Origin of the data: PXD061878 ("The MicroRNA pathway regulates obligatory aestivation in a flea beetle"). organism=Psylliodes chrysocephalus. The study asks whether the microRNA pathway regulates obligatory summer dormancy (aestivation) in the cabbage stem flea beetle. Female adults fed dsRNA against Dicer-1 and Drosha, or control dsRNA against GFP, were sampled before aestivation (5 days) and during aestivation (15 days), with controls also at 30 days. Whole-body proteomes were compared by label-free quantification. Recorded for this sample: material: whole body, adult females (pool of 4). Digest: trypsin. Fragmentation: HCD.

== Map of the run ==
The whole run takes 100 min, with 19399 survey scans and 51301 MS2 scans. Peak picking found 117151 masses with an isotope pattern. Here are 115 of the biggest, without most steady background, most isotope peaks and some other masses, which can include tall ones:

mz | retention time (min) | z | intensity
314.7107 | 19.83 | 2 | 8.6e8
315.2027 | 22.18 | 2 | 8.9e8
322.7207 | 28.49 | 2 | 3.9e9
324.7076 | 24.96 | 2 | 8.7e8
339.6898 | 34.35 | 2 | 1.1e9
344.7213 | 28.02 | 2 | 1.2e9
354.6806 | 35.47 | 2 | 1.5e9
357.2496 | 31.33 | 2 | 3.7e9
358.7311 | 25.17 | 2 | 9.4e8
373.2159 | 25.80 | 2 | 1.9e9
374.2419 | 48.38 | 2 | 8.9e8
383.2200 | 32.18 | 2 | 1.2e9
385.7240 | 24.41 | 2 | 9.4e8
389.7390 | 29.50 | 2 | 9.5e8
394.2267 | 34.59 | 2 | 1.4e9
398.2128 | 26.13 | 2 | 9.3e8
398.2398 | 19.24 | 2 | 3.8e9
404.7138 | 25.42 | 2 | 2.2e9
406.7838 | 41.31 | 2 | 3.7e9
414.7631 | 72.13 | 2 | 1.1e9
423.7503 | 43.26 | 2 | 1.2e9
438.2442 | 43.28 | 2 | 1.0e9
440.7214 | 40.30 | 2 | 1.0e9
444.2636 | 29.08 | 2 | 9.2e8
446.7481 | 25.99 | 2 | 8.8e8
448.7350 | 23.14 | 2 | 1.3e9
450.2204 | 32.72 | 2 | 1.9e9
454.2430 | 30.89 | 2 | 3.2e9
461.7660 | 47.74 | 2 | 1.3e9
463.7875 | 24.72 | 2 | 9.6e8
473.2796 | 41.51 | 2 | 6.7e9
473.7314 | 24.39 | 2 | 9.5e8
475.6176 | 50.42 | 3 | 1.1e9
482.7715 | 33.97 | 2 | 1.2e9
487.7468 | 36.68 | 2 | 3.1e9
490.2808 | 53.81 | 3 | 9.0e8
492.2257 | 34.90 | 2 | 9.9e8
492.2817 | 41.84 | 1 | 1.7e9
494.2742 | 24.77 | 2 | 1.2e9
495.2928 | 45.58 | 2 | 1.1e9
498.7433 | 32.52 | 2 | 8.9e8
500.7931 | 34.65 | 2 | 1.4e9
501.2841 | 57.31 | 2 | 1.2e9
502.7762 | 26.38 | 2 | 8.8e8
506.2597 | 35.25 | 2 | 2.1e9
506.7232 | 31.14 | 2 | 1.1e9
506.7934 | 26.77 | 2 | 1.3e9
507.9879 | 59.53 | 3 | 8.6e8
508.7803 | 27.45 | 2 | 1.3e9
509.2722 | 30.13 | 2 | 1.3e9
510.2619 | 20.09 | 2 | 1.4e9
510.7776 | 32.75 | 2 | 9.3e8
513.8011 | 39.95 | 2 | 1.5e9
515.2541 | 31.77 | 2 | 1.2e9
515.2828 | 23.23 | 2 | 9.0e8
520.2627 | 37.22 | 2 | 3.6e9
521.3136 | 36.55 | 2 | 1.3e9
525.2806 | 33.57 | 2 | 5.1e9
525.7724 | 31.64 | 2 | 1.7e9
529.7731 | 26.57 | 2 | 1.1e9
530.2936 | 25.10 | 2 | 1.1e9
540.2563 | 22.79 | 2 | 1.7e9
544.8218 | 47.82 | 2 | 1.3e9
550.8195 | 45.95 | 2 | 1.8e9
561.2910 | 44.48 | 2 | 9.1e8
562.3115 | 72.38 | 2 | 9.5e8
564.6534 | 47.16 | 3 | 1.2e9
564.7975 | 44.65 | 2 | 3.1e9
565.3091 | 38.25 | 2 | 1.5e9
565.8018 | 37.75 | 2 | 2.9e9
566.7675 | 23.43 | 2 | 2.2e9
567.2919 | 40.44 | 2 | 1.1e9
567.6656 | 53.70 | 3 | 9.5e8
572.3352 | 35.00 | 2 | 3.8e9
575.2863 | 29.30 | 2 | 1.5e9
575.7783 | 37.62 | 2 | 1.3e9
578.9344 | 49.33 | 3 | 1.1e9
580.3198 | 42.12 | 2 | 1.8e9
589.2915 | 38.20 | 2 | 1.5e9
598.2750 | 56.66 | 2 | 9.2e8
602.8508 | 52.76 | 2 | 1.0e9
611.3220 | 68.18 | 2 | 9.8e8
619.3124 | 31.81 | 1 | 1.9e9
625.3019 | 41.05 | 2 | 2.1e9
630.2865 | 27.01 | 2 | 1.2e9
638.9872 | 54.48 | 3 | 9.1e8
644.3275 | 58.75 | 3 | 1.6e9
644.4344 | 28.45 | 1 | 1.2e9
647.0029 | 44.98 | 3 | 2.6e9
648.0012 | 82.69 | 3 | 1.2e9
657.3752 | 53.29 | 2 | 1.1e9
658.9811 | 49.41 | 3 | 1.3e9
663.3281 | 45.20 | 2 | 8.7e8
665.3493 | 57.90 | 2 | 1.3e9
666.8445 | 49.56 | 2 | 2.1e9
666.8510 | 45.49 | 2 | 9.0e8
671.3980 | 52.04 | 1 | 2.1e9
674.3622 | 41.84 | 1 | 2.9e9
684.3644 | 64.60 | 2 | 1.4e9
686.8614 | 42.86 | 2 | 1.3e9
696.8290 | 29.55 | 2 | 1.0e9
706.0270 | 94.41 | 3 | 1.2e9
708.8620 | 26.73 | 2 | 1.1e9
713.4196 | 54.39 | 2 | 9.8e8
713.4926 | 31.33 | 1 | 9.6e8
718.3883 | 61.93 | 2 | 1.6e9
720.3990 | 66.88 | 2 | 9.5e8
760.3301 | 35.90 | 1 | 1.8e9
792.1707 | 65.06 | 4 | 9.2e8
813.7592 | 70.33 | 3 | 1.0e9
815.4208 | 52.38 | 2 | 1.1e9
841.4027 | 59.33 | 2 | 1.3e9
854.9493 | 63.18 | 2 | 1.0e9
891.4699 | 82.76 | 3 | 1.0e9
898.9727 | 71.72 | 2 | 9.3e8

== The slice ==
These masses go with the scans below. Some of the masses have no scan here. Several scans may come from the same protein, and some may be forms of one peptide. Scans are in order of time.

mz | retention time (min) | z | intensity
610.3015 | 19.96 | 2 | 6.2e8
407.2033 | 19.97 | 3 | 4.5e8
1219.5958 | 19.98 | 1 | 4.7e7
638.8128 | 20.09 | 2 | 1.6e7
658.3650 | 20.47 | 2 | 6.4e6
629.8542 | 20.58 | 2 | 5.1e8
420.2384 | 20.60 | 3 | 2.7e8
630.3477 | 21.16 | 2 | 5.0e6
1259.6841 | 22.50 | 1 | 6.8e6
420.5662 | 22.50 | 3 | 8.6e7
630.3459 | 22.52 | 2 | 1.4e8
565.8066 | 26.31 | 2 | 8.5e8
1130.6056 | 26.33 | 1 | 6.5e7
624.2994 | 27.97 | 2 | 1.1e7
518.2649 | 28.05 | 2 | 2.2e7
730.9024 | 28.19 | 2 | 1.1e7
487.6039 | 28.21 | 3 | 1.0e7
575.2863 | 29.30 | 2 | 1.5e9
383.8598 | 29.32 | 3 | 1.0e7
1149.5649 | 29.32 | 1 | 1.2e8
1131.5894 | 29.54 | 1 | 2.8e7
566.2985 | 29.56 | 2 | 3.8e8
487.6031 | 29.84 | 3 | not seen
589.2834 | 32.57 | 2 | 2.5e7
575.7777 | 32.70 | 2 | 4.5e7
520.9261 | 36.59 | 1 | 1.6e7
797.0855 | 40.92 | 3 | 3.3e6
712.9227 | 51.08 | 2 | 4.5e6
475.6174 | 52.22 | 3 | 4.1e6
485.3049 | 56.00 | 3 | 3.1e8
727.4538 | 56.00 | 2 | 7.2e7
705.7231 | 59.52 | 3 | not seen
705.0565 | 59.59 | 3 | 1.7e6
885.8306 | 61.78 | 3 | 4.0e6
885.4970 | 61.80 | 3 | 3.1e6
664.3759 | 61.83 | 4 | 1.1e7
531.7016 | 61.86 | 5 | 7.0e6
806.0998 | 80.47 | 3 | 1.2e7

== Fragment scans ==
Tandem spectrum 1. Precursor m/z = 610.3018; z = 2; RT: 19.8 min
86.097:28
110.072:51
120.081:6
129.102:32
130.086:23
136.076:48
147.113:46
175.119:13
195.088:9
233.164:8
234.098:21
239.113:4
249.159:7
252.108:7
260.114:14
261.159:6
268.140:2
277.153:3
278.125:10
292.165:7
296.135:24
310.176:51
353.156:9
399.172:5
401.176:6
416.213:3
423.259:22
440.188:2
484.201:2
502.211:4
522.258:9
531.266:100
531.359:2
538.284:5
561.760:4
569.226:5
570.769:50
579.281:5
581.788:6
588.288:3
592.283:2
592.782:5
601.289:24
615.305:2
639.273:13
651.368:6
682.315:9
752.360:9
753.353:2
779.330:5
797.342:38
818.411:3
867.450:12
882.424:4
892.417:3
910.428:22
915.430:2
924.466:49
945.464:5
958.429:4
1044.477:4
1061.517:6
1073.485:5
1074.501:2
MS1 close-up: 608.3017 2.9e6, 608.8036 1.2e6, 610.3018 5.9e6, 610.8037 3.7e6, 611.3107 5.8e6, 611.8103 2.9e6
Likeliest peptide: GTHGSELDIYK (secure)
Peaks accounted for: 147.113 y1; 310.176 y2; 423.259 y3; 538.284 y4; 651.368 y5; 867.450 y7; 924.466 y8; 1061.517 y9; 531.266 y9 2+; 581.788 y10 2+; 296.135 b3; 353.156 b4; 440.188 b5; 569.226 b6; 682.315 b7; 797.342 b8; 399.172 b8 2+; 910.428 b9; 1073.485 b10; 129.102 y1-H2O; 130.086 y1-NH3; 292.165 y2-H2O; 522.258 y9-H2O 2+; 278.125 b3-H2O; 779.330 b8-H2O; 892.417 b9-H2O; 268.140 a3; 882.424 a9; 601.289 parent-H2O 2+; 195.088 int HG; 239.113 int TH; 249.159 int IY-CO; 277.153 int IY; 86.097 L/I immonium; 110.072 H immonium; 136.076 Y immonium

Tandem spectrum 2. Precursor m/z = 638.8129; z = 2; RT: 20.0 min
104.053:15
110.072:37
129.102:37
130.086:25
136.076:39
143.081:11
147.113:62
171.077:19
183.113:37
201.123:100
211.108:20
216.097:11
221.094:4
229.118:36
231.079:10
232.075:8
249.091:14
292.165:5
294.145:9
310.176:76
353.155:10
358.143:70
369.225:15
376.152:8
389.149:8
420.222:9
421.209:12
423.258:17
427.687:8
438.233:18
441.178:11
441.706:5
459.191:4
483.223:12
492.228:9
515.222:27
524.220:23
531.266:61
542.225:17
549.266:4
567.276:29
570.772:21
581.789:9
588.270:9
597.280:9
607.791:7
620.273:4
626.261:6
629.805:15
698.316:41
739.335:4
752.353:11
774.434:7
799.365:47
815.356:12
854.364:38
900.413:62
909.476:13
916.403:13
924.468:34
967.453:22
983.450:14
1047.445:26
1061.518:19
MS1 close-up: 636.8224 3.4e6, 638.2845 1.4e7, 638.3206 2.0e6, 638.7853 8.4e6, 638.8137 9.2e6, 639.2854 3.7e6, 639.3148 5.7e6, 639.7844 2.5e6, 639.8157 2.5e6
Against scan 1, this peptide measures about 57.02 Da heavier. Shared peaks include scan 1's y1, y2, y3, y8, y9, y9 2+ and y10 2+. Shifted by that mass, divided by the ion's charge: that scan's b3 to 353.155, b6 to 626.261, b7 to 739.335, b8 to 854.364, b8 2+ to 427.687.
Likeliest peptide: [Carbamidomethyl]-GTHGSELDIYK (uncertain)
Peaks accounted for: 147.113 y1; 310.176 y2; 423.258 y3; 924.468 y8; 1061.518 y9; 531.266 y9 2+; 581.789 y10 2+; 216.097 b2; 353.155 b3; 626.261 b6; 739.335 b7; 854.364 b8; 427.687 b8 2+; 967.453 b9; 129.102 y1-H2O; 130.086 y1-NH3; 292.165 y2-H2O; 629.805 parent-H2O 2+; 110.072 H immonium; 136.076 Y immonium

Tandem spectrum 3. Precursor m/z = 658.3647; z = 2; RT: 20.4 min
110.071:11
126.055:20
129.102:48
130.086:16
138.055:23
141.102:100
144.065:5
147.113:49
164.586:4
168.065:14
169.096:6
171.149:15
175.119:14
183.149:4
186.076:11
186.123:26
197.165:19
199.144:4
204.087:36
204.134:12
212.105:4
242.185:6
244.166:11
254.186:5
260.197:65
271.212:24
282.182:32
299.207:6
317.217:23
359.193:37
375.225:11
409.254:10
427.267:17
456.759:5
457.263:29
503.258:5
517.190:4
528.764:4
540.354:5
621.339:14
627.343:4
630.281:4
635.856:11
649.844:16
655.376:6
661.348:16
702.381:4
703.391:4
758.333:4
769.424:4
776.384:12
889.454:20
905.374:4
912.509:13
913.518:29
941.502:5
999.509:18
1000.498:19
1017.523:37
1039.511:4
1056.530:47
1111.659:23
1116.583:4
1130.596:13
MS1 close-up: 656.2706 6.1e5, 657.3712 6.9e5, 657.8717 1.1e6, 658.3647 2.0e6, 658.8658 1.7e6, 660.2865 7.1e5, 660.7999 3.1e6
Likeliest peptide: [Carbamidomethyl]-KIQIDNTADIK (favoured); else K[Carbamidomethyl]IQIDNTADIK (outside chance)
Peaks accounted for, taking the likeliest candidate: 147.113 y1; 260.197 y2; 375.225 y3; 661.348 y6; 776.384 y7; 889.454 y8; 1017.523 y9; 1130.596 y10; 186.123 b1; 299.207 b2; 427.267 b3; 540.354 b4; 655.376 b5; 769.424 b6; 941.502 b8; 1056.530 b9; 528.764 b9 2+; 129.102 y1-H2O; 130.086 y1-NH3; 242.185 y2-H2O; 999.509 y9-H2O; 1000.498 y9-NH3; 282.182 b2-NH3; 409.254 b3-H2O; 1039.511 b9-NH3; 271.212 a2; 649.844 parent-NH3 2+

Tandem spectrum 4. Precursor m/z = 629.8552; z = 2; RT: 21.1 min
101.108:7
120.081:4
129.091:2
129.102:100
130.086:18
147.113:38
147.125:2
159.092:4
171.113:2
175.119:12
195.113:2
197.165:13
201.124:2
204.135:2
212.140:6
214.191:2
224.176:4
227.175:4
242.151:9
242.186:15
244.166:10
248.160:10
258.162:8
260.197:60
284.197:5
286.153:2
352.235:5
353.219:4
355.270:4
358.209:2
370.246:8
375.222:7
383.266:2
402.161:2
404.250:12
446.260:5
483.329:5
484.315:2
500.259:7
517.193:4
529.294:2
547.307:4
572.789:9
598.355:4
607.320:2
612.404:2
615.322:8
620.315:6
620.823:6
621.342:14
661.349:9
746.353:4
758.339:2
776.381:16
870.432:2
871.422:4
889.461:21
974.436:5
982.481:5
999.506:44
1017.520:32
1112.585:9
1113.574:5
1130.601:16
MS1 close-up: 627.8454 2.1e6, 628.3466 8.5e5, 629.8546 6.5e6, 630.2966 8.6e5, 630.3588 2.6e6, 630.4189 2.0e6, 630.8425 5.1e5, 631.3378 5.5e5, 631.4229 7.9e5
Likeliest peptide: KIQIDNTADIK (secure)
Peaks accounted for: 147.113 y1; 260.197 y2; 375.222 y3; 446.260 y4; 547.307 y5; 661.349 y6; 776.381 y7; 889.461 y8; 1017.520 y9; 1130.601 y10; 242.186 b2; 370.246 b3; 483.329 b4; 598.355 b5; 999.506 b9; 500.259 b9 2+; 1112.585 b10; 129.102 y1-H2O; 130.086 y1-NH3; 529.294 y5-H2O; 1113.574 y10-NH3; 224.176 b2-H2O; 352.235 b3-H2O; 353.219 b3-NH3; 982.481 b9-NH3; 101.108 a1; 214.191 a2; 621.342 parent-NH3 2+; 242.151 int IQ; 402.161 int DNTA

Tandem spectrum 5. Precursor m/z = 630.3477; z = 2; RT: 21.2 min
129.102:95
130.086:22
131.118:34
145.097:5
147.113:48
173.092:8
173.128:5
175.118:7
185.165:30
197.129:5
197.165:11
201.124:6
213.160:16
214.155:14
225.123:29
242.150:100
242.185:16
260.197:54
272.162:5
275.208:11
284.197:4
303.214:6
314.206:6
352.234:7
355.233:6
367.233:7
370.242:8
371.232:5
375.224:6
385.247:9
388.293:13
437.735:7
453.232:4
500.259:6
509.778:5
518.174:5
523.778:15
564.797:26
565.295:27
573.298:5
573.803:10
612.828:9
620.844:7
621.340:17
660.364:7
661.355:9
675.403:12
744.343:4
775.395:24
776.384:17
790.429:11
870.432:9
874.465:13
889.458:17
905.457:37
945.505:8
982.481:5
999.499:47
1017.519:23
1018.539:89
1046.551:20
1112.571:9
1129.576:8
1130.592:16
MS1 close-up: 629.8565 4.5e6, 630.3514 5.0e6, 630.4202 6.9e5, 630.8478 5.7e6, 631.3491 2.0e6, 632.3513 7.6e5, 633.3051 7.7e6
Likeliest peptide: KIQIDNTADIK as its M+1 isotope (probable)
Peaks accounted for: 147.113 y1; 260.197 y2; 375.224 y3; 661.355 y6; 776.384 y7; 889.458 y8; 1017.519 y9; 1130.592 y10; 242.185 b2; 370.242 b3; 999.499 b9; 500.259 b9 2+; 129.102 y1-H2O; 130.086 y1-NH3; 352.234 b3-H2O; 982.481 b9-NH3; 620.844 parent-H2O 2+; 621.340 parent-NH3 2+; 355.233 int IQI

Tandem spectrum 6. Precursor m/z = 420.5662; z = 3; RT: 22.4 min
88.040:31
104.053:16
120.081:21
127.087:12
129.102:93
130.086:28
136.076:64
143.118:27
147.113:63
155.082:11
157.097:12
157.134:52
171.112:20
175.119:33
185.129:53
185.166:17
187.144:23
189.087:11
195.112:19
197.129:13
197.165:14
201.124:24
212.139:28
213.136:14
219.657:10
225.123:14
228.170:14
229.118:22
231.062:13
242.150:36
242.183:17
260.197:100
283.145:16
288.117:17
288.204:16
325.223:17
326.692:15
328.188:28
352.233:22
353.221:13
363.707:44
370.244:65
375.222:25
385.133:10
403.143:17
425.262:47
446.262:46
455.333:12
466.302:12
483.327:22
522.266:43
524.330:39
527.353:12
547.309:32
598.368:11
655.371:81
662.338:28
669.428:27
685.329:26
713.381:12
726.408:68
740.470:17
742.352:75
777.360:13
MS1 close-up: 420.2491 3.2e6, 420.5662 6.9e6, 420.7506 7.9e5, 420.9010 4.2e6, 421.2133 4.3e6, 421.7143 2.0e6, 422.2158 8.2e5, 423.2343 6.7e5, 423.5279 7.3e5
Compared with scan 4, the neutral mass is about 0.98 Da heavier. The peaks in common include scan 4's b2, b3, b4, y1, y2, y3, y4 and y5. Shifted by that mass: scan 4's y6 to 662.338, y7 to 777.360.
Likeliest peptide: KIQIDN[Deamidated]TADIK (secure)
Peaks accounted for: 147.113 y1; 260.197 y2; 375.222 y3; 446.262 y4; 547.309 y5; 662.338 y6; 777.360 y7; 242.183 b2; 370.244 b3; 483.327 b4; 713.381 b6; 129.102 y1-H2O; 130.086 y1-NH3; 352.233 b3-H2O; 353.221 b3-NH3; 466.302 b4-NH3; 455.333 a4; 288.117 int N[Deamidated]TA; 403.143 int DN[Deamidated]TA; 88.040 D immonium

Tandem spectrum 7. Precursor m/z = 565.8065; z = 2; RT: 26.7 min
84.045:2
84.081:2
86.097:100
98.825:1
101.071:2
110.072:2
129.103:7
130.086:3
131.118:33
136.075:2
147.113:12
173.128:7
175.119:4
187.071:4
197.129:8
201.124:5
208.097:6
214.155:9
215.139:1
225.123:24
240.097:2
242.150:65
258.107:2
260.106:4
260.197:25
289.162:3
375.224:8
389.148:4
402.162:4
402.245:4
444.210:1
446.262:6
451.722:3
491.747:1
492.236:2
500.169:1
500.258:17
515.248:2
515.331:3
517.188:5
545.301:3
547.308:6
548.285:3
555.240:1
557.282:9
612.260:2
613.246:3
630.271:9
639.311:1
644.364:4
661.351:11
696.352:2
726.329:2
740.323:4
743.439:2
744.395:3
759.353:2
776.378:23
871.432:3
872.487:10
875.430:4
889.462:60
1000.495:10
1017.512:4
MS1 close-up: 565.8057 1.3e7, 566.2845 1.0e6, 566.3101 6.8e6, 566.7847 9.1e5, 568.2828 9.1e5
Compared with scan 4, this peptide measures about 128.10 Da lighter. Shared peaks include that scan's y2, y3, y4, y5, y6, y7, y8 and y9. Moved by the same mass: scan 4's b3 to 242.150 (b2 here).
Likeliest peptide: IQIDNTADIK (secure)
Peaks accounted for: 147.113 y1; 260.197 y2; 375.224 y3; 446.262 y4; 547.308 y5; 661.351 y6; 776.378 y7; 889.462 y8; 1017.512 y9; 242.150 b2; 129.103 y1-H2O; 130.086 y1-NH3; 759.353 y7-NH3; 1000.495 y9-NH3; 500.258 y9-H2O 2+; 225.123 b2-NH3; 214.155 a2; 187.071 int AD; 402.162 int DNTA; 444.210 int IDNT; 84.045 Q-NH3 immonium; 84.081 K-NH3 immonium; 86.097 L/I immonium; 101.071 Q immonium

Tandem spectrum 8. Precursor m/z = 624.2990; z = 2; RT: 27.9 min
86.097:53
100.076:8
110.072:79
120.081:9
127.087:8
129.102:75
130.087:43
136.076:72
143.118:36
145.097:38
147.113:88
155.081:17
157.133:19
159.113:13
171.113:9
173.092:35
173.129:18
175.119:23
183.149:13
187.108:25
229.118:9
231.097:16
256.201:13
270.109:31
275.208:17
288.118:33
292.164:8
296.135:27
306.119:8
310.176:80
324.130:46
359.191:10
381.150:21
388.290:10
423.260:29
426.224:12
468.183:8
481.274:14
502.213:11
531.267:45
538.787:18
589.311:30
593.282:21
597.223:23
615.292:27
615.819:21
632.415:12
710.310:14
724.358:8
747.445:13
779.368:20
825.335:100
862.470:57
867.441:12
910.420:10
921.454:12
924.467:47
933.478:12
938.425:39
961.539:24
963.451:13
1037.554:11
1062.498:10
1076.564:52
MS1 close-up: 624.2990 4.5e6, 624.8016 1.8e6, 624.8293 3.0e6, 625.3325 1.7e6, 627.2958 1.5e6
Compared with scan 1, the neutral mass is about 27.99 Da heavier. Shared peaks include scan 1's y1, y2, y3, y7, y8 and y9 2+. Moved by the same mass: that scan's b3 to 324.130, b4 to 381.150, b5 to 468.183, b6 to 597.223, b7 to 710.310.
Likeliest peptide: [Formyl]-GTHGSELDIYK (uncertain); else GT[Formyl]HGSELDIYK (outside chance)
Peaks accounted for, taking the likeliest candidate: 147.113 y1; 310.176 y2; 423.260 y3; 867.441 y7; 924.467 y8; 531.267 y9 2+; 324.130 b3; 381.150 b4; 468.183 b5; 597.223 b6; 710.310 b7; 825.335 b8; 938.425 b9; 129.102 y1-H2O; 130.087 y1-NH3; 292.164 y2-H2O; 306.119 b3-H2O; 296.135 a3; 910.420 a9; 615.292 parent-H2O 2+; 229.118 int LD; 86.097 L/I immonium; 110.072 H immonium; 136.076 Y immonium

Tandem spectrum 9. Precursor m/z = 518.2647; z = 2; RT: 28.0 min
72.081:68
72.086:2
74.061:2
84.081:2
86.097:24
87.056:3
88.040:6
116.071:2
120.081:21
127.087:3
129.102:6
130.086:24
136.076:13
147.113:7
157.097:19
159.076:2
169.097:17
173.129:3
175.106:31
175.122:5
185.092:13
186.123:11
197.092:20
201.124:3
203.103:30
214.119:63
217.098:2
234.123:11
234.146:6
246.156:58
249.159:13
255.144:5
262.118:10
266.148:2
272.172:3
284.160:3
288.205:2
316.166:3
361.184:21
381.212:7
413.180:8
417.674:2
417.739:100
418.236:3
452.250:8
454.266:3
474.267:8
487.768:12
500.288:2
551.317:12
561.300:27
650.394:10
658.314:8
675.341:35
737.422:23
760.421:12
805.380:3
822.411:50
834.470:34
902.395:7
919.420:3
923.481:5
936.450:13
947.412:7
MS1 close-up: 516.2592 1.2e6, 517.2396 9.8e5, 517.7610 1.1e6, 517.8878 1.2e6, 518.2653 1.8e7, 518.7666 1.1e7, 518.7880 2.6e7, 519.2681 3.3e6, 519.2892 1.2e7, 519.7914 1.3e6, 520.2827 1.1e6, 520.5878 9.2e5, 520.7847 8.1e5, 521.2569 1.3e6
Likeliest peptide: VNFNSLDAR (secure)
Peaks accounted for: 175.122 y1; 246.156 y2; 474.267 y4; 561.300 y5; 822.411 y7; 936.450 y8; 214.119 b2; 361.184 b3; 675.341 b6; 805.380 y7-NH3; 919.420 y8-NH3; 197.092 b2-NH3; 658.314 b6-NH3; 186.123 a2; 173.129 int SL-CO; 201.124 int SL; 234.123 int NF-CO; 262.118 int NF; 72.081 V immonium; 86.097 L/I immonium; 87.056 N immonium; 88.040 D immonium; 120.081 F immonium

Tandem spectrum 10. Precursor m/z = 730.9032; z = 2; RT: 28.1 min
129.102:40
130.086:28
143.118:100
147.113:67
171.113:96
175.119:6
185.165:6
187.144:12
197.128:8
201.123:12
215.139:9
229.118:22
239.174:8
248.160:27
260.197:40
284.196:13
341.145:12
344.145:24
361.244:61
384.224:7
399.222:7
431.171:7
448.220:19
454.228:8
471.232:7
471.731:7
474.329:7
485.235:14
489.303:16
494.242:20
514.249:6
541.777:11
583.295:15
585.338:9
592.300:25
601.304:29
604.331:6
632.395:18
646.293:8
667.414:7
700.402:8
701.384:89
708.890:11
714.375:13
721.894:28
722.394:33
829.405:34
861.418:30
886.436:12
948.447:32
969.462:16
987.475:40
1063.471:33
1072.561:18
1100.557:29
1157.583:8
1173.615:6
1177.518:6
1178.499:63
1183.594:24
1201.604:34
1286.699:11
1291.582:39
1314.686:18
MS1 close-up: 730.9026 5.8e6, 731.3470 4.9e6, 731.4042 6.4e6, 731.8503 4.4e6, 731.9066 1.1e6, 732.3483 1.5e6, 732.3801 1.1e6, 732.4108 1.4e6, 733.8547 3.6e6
Likeliest peptide: RVTVEEDGTITIK (secure)
Peaks accounted for: 147.113 y1; 260.197 y2; 361.244 y3; 474.329 y4; 632.395 y6; 585.338 b5; 714.375 b6; 829.405 b7; 886.436 b8; 987.475 b9; 494.242 b9 2+; 1100.557 b10; 1201.604 b11; 601.304 b11 2+; 1314.686 b12; 129.102 y1-H2O; 130.086 y1-NH3; 1286.699 y12-H2O; 969.462 b9-H2O; 485.235 b9-H2O 2+; 541.777 b10-H2O 2+; 1183.594 b11-H2O; 592.300 b11-H2O 2+; 1072.561 a10; 1173.615 a11; 721.894 parent-H2O 2+; 722.394 parent-NH3 2+; 187.144 int TI-CO; 197.128 int TI-H2O; 201.123 int VT; 215.139 int TI; 229.118 int VE

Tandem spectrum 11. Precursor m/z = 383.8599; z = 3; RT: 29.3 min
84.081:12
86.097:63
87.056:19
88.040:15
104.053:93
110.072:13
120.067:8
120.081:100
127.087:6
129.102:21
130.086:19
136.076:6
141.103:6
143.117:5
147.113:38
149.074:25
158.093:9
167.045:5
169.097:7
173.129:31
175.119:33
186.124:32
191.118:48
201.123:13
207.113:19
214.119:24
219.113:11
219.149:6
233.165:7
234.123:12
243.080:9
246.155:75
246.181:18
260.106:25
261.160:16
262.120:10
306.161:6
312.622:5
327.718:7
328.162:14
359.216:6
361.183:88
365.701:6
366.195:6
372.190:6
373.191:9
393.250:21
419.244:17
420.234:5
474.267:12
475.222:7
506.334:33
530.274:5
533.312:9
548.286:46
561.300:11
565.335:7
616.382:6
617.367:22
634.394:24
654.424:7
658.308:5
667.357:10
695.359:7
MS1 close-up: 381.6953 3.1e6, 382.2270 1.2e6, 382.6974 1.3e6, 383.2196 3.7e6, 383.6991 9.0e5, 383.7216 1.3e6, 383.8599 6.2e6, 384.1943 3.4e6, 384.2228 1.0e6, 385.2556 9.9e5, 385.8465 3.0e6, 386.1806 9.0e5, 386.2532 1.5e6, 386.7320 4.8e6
Relative to scan 9, the neutral mass is about 114.04 Da heavier. The peaks in common include scan 9's y1, y2, y4 and y5. Moved by the same mass: that scan's b2 to 328.162 (b3 here).
Likeliest peptide: NVNFNSLDAR (secure)
Peaks accounted for: 175.119 y1; 246.155 y2; 361.183 y3; 474.267 y4; 561.300 y5; 214.119 b2; 328.162 b3; 158.093 y1-NH3; 87.056 a1; 186.124 a2; 86.097 L/I immonium; 88.040 D immonium; 120.081 F immonium

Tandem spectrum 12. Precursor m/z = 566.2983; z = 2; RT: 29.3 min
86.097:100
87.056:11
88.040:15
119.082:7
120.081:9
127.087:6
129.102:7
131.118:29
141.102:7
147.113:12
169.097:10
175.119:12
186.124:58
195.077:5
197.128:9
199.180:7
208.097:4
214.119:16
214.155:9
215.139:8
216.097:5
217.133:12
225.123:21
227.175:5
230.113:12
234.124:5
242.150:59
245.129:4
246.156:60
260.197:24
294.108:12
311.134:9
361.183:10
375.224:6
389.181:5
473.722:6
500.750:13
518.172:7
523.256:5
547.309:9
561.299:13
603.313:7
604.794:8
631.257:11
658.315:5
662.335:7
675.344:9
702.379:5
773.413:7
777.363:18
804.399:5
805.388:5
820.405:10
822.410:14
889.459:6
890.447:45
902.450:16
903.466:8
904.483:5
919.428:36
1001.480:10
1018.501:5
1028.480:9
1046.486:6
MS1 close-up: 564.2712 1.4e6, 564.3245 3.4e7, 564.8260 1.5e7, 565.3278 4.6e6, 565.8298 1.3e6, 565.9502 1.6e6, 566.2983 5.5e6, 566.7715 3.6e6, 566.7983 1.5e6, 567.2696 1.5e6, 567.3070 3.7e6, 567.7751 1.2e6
Relative to scan 7, the neutral mass is about 0.98 Da heavier. Recurring here: scan 7's b2, y1, y2, y3 and y5. Shifted by that mass: scan 7's y6 to 662.335, y7 to 777.363, y8 to 890.447, y9 to 1018.501.
Likeliest peptide: IQIDN[Deamidated]TADIK (secure)
Peaks accounted for: 147.113 y1; 260.197 y2; 375.224 y3; 547.309 y5; 662.335 y6; 777.363 y7; 389.181 y7 2+; 890.447 y8; 1018.501 y9; 242.150 b2; 129.102 y1-H2O; 1001.480 y9-NH3; 500.750 y9-H2O 2+; 225.123 b2-NH3; 214.155 a2; 86.097 L/I immonium; 88.040 D immonium

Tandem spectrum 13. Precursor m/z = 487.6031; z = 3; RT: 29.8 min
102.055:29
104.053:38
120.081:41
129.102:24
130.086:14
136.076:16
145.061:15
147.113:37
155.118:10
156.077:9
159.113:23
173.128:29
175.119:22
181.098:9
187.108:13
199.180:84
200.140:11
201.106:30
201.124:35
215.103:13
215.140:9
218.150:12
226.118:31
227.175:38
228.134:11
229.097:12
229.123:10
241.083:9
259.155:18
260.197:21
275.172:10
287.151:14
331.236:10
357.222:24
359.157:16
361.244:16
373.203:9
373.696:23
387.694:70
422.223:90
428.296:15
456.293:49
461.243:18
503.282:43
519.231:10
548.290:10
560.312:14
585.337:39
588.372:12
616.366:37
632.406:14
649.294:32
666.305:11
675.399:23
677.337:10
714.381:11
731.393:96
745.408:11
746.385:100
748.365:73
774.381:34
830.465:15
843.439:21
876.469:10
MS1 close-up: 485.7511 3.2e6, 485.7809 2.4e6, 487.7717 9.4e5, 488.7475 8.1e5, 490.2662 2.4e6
Same neutral mass as scan 10, at another charge, but 2 min later. Recurring here: that scan's b5, b6, y1, y2 and y3.
Likeliest peptide: RVTVEEDGTITIK (secure)
Peaks accounted for: 147.113 y1; 260.197 y2; 361.244 y3; 876.469 y8; 357.222 b3; 456.293 b4; 585.337 b5; 714.381 b6; 129.102 y1-H2O; 130.086 y1-NH3; 120.081 b2-NH3 2+; 428.296 a4; 102.055 E immonium
Probably mixed in: GSVDIGDIAK (2+), giving 145.061 b2; 218.150 y2; 331.236 y3; 359.157 b4; 503.282 y5; 616.366 y6; 731.393 y7; 830.465 y8

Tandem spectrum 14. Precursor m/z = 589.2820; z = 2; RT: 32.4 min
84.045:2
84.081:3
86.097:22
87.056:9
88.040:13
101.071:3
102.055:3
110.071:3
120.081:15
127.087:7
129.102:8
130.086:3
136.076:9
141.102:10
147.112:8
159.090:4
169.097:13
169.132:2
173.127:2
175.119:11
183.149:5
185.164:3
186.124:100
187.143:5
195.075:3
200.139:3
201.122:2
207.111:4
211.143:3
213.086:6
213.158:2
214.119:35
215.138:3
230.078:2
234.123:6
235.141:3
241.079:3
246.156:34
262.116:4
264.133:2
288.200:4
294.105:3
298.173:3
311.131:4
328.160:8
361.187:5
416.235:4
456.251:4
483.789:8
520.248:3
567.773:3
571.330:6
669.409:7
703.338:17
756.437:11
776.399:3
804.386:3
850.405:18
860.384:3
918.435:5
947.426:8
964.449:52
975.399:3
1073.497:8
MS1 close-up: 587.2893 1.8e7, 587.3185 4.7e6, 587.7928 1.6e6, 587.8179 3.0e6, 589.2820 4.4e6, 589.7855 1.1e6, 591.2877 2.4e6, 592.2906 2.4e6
Relative to scan 11, the neutral mass is about 27.99 Da heavier. Recurring here: that scan's b2, b3, y1, y2 and y3.
Likeliest peptide: NVNFNS[Formyl]LDAR (probable)
Peaks accounted for: 175.119 y1; 246.156 y2; 361.187 y3; 703.338 y6; 850.405 y7; 964.449 y8; 214.119 b2; 328.160 b3; 456.251 y4-H2O; 947.426 y8-NH3; 311.131 b3-NH3; 87.056 a1; 186.124 a2; 230.078 int NS[Formyl]; 234.123 int NF-CO; 262.116 int NF; 86.097 L/I immonium; 88.040 D immonium; 120.081 F immonium

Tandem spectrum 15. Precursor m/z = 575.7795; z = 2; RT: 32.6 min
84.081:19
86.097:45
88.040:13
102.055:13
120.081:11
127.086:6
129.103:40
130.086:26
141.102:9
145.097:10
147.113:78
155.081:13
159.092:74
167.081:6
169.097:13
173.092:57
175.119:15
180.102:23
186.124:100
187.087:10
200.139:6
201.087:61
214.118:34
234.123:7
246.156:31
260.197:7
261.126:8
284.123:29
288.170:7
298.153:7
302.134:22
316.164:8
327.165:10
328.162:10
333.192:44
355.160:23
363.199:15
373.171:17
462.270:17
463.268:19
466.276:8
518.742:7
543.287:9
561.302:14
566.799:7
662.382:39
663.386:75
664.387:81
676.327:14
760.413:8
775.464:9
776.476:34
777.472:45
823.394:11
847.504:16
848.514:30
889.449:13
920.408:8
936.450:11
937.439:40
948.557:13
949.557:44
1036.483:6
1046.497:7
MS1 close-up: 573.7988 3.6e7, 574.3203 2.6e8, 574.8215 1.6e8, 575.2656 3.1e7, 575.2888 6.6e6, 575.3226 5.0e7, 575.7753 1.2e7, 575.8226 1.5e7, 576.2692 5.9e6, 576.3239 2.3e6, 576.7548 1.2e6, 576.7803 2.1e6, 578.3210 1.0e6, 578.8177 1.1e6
Compared with scan 11, this peptide measures about 0.99 Da heavier. The peaks in common include scan 11's b2, b3, y1, y2 and y5.
Likeliest peptide: NVNFN[Deamidated]SLDAR (secure)
Peaks accounted for: 175.119 y1; 246.156 y2; 561.302 y5; 676.327 y6; 823.394 y7; 937.439 y8; 214.118 b2; 328.162 b3; 543.287 y5-H2O; 920.408 y8-NH3; 186.124 a2; 86.097 L/I immonium; 88.040 D immonium; 120.081 F immonium

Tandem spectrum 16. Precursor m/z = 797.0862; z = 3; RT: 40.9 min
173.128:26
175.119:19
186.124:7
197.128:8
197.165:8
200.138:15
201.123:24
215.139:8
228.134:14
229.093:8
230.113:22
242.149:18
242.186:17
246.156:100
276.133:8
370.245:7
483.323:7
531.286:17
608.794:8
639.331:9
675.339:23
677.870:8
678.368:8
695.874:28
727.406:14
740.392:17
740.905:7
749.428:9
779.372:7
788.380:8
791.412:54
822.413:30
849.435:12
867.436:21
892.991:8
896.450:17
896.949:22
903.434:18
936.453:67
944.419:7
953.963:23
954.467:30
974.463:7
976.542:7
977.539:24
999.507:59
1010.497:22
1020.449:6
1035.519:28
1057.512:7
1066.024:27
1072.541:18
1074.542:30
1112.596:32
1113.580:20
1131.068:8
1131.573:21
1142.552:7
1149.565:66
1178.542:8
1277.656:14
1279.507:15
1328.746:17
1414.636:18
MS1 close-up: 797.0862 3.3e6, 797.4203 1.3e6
Compared with scan 4, the neutral mass is about 1130.54 Da heavier. Shared peaks include that scan's b2, b3, b4, b9 and b10. Moved by the same mass: that scan's y1 to 1277.656 (y11 here).
Likeliest peptide: KIQIDNTADIKNVNFNSLDAR (secure)
Peaks accounted for: 175.119 y1; 246.156 y2; 675.339 y6; 822.413 y7; 936.453 y8; 1035.519 y9; 1149.565 y10; 1277.656 y11; 639.331 y11 2+; 695.874 y12 2+; 896.450 y16 2+; 953.963 y17 2+; 1010.497 y18 2+; 1074.542 y19 2+; 1131.068 y20 2+; 242.186 b2; 370.245 b3; 483.323 b4; 999.507 b9; 1112.596 b10; 677.870 b12 2+; 727.406 b13 2+; 1072.541 b19 2+; 1066.024 y19-NH3 2+; 849.435 b15-NH3 2+; 791.412 parent-NH3 3+; 173.128 int SL-CO; 201.123 int SL; 242.149 int IQ; 678.368 b12 2+ M+1; 896.949 y16 2+ M+1; 954.467 y17 2+ M+1

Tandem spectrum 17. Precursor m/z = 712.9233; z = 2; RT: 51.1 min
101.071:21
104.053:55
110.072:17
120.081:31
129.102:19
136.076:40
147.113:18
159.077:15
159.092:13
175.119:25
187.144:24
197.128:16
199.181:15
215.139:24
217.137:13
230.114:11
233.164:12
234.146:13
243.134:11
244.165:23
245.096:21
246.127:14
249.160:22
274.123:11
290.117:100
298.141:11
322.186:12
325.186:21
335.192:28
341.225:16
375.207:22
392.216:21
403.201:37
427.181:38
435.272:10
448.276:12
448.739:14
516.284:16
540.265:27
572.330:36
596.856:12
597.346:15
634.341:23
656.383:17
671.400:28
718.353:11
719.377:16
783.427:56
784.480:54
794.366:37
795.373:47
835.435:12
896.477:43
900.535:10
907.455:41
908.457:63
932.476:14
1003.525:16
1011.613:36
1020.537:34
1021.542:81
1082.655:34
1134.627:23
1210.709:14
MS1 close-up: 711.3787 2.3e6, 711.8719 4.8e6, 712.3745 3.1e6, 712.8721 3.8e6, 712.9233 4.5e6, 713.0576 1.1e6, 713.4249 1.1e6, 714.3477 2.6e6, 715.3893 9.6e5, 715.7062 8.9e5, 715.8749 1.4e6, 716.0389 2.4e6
Likeliest peptide: ITQANILVHIFR (secure)
Peaks accounted for: 175.119 y1; 322.186 y2; 435.272 y3; 572.330 y4; 671.400 y5; 784.480 y6; 1011.613 y8; 1082.655 y9; 1210.709 y10; 656.383 y11 2+; 215.139 b2; 597.346 y10-NH3 2+; 197.128 b2-H2O; 325.186 b3-H2O; 187.144 a2; 101.071 Q immonium; 110.072 H immonium; 120.081 F immonium
Probably mixed in: TGMILLC[Carbamidomethyl]GEITSK (2+), giving 147.113 y1; 159.077 b2; 234.146 y2; 290.117 b3; 335.192 y3; 403.201 b4; 448.276 y4; 516.284 b5; 634.341 y6; 794.366 y7; 907.455 y8; 1020.537 y9

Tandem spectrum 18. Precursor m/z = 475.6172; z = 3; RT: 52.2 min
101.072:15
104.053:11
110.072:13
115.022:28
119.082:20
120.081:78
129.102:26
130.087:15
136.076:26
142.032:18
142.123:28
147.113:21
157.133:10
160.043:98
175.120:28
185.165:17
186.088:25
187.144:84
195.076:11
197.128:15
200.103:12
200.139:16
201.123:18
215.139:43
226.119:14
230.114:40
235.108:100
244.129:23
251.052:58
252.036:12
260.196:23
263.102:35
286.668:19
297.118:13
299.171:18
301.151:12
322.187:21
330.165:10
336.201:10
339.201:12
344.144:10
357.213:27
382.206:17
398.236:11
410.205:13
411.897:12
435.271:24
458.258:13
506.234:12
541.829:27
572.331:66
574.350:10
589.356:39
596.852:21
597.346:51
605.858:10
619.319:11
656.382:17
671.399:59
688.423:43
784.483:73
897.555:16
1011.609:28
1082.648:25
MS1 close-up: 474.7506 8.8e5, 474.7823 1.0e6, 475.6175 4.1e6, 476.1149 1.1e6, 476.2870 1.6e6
Same neutral mass as scan 17, at another charge. The peaks in common include that scan's y2, y3, y4, y5, y6, y8, y9 and y11 2+.
Likeliest peptide: ITQANILVHIFR (secure)
Peaks accounted for: 175.120 y1; 322.187 y2; 435.271 y3; 572.331 y4; 286.668 y4 2+; 671.399 y5; 336.201 y5 2+; 784.483 y6; 1011.609 y8; 1082.648 y9; 541.829 y9 2+; 605.858 y10 2+; 656.382 y11 2+; 215.139 b2; 597.346 y10-NH3 2+; 197.128 b2-H2O; 187.144 a2; 186.088 int AN; 200.103 int QA; 230.114 int TQ; 299.171 int ANI; 301.151 int TQA; 101.072 Q immonium; 110.072 H immonium; 120.081 F immonium

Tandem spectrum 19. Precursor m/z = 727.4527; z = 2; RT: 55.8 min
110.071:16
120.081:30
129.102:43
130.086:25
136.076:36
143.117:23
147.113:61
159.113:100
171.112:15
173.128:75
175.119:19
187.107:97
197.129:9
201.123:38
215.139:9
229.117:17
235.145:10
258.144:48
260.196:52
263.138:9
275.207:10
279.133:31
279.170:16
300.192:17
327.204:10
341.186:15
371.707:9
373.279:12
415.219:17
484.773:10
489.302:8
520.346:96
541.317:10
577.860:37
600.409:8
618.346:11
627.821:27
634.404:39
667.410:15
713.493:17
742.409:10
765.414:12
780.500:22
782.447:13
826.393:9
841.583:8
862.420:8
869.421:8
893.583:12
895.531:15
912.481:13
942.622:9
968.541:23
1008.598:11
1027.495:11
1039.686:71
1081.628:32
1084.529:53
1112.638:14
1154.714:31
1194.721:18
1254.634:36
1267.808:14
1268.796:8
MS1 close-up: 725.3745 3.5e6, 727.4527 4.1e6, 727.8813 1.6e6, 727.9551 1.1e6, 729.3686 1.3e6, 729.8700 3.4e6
Likeliest peptide: SVIDPTKLNIIIK (secure)
Peaks accounted for: 147.113 y1; 260.196 y2; 373.279 y3; 600.409 y5; 713.493 y6; 841.583 y7; 1039.686 y9; 520.346 y9 2+; 1154.714 y10; 577.860 y10 2+; 1267.808 y11; 634.404 y11 2+; 187.107 b2; 300.192 b3; 415.219 b4; 968.541 b9; 484.773 b9 2+; 1081.628 b10; 541.317 b10 2+; 1194.721 b11; 129.102 y1-H2O; 130.086 y1-NH3; 159.113 a2; 201.123 int ID-CO; 229.117 int ID; 327.204 int PTK; 667.410 int PTKLNI

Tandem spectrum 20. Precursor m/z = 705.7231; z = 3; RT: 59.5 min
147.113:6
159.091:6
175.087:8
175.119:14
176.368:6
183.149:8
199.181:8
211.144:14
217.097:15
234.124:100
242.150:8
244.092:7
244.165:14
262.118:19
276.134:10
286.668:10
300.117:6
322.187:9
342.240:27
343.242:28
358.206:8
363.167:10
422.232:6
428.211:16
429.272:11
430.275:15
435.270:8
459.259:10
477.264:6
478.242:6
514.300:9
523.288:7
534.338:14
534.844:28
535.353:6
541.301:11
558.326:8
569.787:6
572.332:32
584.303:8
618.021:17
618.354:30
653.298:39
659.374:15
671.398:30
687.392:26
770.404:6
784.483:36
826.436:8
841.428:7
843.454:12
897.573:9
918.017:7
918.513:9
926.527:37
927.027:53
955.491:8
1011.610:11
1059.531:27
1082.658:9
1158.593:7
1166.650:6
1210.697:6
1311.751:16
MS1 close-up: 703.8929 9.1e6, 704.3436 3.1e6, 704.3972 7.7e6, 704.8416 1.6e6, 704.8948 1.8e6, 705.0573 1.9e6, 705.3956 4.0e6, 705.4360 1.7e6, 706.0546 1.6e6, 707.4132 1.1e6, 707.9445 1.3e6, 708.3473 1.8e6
Likeliest peptide: NFPSDKITQANILVHIFR as its M+2 isotope (secure)
Peaks accounted for: 175.119 y1; 322.187 y2; 435.270 y3; 572.332 y4; 286.668 y4 2+; 671.398 y5; 784.483 y6; 897.573 y7; 1011.610 y8; 1210.697 y10; 1311.751 y11; 926.527 y16 2+; 618.021 y16 3+; 262.118 b2; 918.017 y16-NH3 2+; 234.124 a2; 300.117 int PSD; 428.211 int PSDK; 541.301 int PSDKI; 618.354 y16 3+ M+1; 918.513 y16-NH3 2+ M+1; 927.027 y16 2+ M+1

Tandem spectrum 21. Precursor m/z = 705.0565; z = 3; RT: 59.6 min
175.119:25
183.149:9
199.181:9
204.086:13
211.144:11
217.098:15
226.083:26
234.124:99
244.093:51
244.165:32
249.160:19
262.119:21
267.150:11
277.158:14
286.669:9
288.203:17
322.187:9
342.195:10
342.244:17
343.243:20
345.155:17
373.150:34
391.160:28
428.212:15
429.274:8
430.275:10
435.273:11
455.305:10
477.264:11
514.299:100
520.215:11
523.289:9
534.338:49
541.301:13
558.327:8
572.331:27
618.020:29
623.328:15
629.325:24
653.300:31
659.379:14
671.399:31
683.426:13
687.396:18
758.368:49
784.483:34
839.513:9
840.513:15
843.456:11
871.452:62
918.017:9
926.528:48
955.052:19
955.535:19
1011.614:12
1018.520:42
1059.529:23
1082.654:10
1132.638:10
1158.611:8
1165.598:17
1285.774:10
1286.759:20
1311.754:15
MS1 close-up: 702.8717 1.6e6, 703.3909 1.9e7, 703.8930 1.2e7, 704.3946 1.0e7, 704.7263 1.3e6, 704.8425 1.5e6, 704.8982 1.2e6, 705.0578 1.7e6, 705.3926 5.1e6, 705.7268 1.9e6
Relative to scan 17, this peptide measures about 688.32 Da heavier. Shared peaks include scan 17's y1, y2, y3, y4, y5, y6, y8 and y9.
Likeliest peptide: NFPSDKITQANILVHIFR (secure)
Peaks accounted for: 175.119 y1; 322.187 y2; 435.273 y3; 572.331 y4; 286.669 y4 2+; 671.399 y5; 784.483 y6; 1011.614 y8; 1082.654 y9; 1311.754 y11; 926.528 y16 2+; 618.020 y16 3+; 262.119 b2; 918.017 y16-NH3 2+; 234.124 a2; 428.212 int PSDK; 541.301 int PSDKI

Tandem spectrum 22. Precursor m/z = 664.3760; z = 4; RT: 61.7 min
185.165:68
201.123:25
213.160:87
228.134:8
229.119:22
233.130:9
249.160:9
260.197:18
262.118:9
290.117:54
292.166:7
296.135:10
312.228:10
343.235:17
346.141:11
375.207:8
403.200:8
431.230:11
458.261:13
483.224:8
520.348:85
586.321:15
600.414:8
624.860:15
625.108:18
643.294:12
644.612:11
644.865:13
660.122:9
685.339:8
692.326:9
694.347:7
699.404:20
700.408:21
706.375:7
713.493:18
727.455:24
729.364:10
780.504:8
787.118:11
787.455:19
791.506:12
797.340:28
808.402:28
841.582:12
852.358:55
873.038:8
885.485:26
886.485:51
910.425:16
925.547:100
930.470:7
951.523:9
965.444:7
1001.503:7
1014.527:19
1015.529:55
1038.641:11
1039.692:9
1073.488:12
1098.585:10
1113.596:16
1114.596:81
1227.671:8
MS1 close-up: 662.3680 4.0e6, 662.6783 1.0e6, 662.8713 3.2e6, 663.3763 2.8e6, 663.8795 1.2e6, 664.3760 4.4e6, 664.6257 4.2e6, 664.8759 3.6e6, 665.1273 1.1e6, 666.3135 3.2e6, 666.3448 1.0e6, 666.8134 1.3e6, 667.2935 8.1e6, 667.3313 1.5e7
Against scan 19, the neutral mass is about 1200.58 Da heavier. Shared peaks include that scan's y2, y5, y6, y7, y9 and y9 2+.
Likeliest peptide: GTHGSELDIYKSVIDPTKLNIIIK (probable)
Peaks accounted for: 260.197 y2; 600.414 y5; 713.493 y6; 841.582 y7; 1039.692 y9; 520.348 y9 2+; 727.455 y13 2+; 791.506 y14 2+; 873.038 y15 2+; 787.118 y21 3+; 624.860 y22 4+; 296.135 b3; 797.340 b8; 910.425 b9; 1073.488 b10; 694.347 b13 2+; 808.402 b15 2+; 685.339 b13-H2O 2+; 660.122 parent-NH3 4+; 625.108 y22 4+ M+1; 787.455 y21 3+ M+1
Probably mixed in: VLVEWLQDPVK (2+), giving 213.160 b2; 312.228 b3; 343.235 y3; 458.261 y4; 586.321 y5; 699.404 y6; 885.485 y7; 1014.527 y8; 1113.596 y9

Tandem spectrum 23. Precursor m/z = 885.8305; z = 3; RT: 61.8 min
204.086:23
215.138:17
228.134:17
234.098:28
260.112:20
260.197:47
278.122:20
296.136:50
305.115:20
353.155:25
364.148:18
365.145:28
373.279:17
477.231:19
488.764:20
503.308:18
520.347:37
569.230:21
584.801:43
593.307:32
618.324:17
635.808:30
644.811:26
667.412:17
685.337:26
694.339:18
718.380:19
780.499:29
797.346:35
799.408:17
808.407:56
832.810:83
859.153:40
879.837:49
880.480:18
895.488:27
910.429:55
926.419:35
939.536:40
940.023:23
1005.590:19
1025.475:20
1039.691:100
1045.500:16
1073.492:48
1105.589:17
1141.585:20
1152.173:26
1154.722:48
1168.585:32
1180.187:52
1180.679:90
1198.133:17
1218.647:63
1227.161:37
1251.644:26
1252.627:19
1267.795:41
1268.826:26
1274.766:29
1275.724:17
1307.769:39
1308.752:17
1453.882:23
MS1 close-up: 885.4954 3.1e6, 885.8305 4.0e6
Likeliest peptide: GTHGSELDIYKSVIDPTKLNIIIK as its M+1 isotope (secure)
Peaks accounted for: 260.197 y2; 373.279 y3; 1039.691 y9; 520.347 y9 2+; 1154.722 y10; 1267.795 y11; 1453.882 y13; 1180.187 y21 2+; 832.810 y22 3+; 296.136 b3; 353.155 b4; 569.230 b6; 797.346 b8; 910.429 b9; 1073.492 b10; 644.811 b12 2+; 694.339 b13 2+; 808.407 b15 2+; 1141.585 b21 2+; 1198.133 b22 2+; 278.122 b3-H2O; 635.808 b12-H2O 2+; 685.337 b13-H2O 2+; 799.408 b15-H2O 2+; 1045.500 a10; 879.837 parent-NH3 3+; 228.134 int LN; 667.412 int PTKLNI; 1180.679 y21 2+ M+1

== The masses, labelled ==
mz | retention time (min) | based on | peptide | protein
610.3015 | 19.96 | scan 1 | GTHGSELDIYK | Uncharacterized protein (A0A9P0CBI3)
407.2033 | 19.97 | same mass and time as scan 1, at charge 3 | GTHGSELDIYK | Uncharacterized protein (A0A9P0CBI3)
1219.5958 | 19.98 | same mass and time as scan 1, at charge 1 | GTHGSELDIYK | Uncharacterized protein (A0A9P0CBI3)
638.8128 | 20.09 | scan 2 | [Carbamidomethyl]-GTHGSELDIYK (uncertain) | Uncharacterized protein (A0A9P0CBI3), if the peptide is right
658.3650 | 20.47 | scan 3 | [Carbamidomethyl]-KIQIDNTADIK (site uncertain) | Uncharacterized protein (A0A9P0CBI3)
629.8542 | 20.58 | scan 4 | KIQIDNTADIK | Uncharacterized protein (A0A9P0CBI3)
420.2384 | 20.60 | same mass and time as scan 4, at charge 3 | KIQIDNTADIK | Uncharacterized protein (A0A9P0CBI3)
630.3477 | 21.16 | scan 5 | KIQIDNTADIK as its M+1 isotope | Uncharacterized protein (A0A9P0CBI3)
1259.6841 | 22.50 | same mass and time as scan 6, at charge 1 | KIQIDN[Deamidated]TADIK | Uncharacterized protein (A0A9P0CBI3)
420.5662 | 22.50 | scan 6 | KIQIDN[Deamidated]TADIK | Uncharacterized protein (A0A9P0CBI3)
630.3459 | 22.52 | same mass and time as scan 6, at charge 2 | KIQIDN[Deamidated]TADIK | Uncharacterized protein (A0A9P0CBI3)
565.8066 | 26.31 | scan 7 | IQIDNTADIK | Uncharacterized protein (A0A9P0CBI3)
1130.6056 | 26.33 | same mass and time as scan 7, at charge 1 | IQIDNTADIK | Uncharacterized protein (A0A9P0CBI3)
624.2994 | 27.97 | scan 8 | [Formyl]-GTHGSELDIYK (site uncertain) | Uncharacterized protein (A0A9P0CBI3)
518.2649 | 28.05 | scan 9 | VNFNSLDAR | Uncharacterized protein (A0A9P0CBI3)
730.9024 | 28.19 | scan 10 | RVTVEEDGTITIK | Uncharacterized protein (A0A9P0CBI3)
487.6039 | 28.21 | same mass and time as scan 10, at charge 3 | RVTVEEDGTITIK | Uncharacterized protein (A0A9P0CBI3)
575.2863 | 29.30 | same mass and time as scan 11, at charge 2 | NVNFNSLDAR | Uncharacterized protein (A0A9P0CBI3)
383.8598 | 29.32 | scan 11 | NVNFNSLDAR | Uncharacterized protein (A0A9P0CBI3)
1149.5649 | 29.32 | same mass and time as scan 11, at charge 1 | NVNFNSLDAR | Uncharacterized protein (A0A9P0CBI3)
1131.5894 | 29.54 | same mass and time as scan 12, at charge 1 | IQIDN[Deamidated]TADIK | Uncharacterized protein (A0A9P0CBI3)
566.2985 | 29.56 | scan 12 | IQIDN[Deamidated]TADIK | Uncharacterized protein (A0A9P0CBI3)
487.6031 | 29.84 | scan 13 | RVTVEEDGTITIK | Uncharacterized protein (A0A9P0CBI3)
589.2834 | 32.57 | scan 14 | NVNFNS[Formyl]LDAR | Uncharacterized protein (A0A9P0CBI3)
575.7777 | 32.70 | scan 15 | NVNFN[Deamidated]SLDAR | Uncharacterized protein (A0A9P0CBI3)
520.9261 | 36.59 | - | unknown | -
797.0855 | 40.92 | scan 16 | KIQIDNTADIKNVNFNSLDAR | Uncharacterized protein (A0A9P0CBI3)
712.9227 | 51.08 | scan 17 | ITQANILVHIFR | Uncharacterized protein (A0A9P0CBI3)
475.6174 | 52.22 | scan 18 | ITQANILVHIFR | Uncharacterized protein (A0A9P0CBI3)
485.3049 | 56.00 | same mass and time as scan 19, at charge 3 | SVIDPTKLNIIIK | Uncharacterized protein (A0A9P0CBI3)
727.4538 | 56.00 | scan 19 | SVIDPTKLNIIIK | Uncharacterized protein (A0A9P0CBI3)
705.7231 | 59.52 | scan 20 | NFPSDKITQANILVHIFR as its M+2 isotope | Uncharacterized protein (A0A9P0CBI3)
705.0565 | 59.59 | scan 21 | NFPSDKITQANILVHIFR | Uncharacterized protein (A0A9P0CBI3)
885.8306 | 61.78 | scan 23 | GTHGSELDIYKSVIDPTKLNIIIK as its M+1 isotope | Uncharacterized protein (A0A9P0CBI3)
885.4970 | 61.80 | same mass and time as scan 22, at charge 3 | GTHGSELDIYKSVIDPTKLNIIIK | Uncharacterized protein (A0A9P0CBI3)
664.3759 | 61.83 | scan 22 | GTHGSELDIYKSVIDPTKLNIIIK | Uncharacterized protein (A0A9P0CBI3)
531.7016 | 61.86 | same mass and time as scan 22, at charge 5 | GTHGSELDIYKSVIDPTKLNIIIK | Uncharacterized protein (A0A9P0CBI3)
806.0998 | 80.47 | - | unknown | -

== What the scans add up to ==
- Scans 1, 3, 4, 5, 6, 7, 8, 9, 10, 11, 12, 13, 14, 15, 16, 17, 18, 19, 20, 21, 22 and 23: 11 peptides of Uncharacterized protein (PSYICH_LOCUS1702, A0A9P0CBI3). These scans cover residues 23-59, 67-87 and 91-108 of its 375 residues. Scan 2 may belong here too.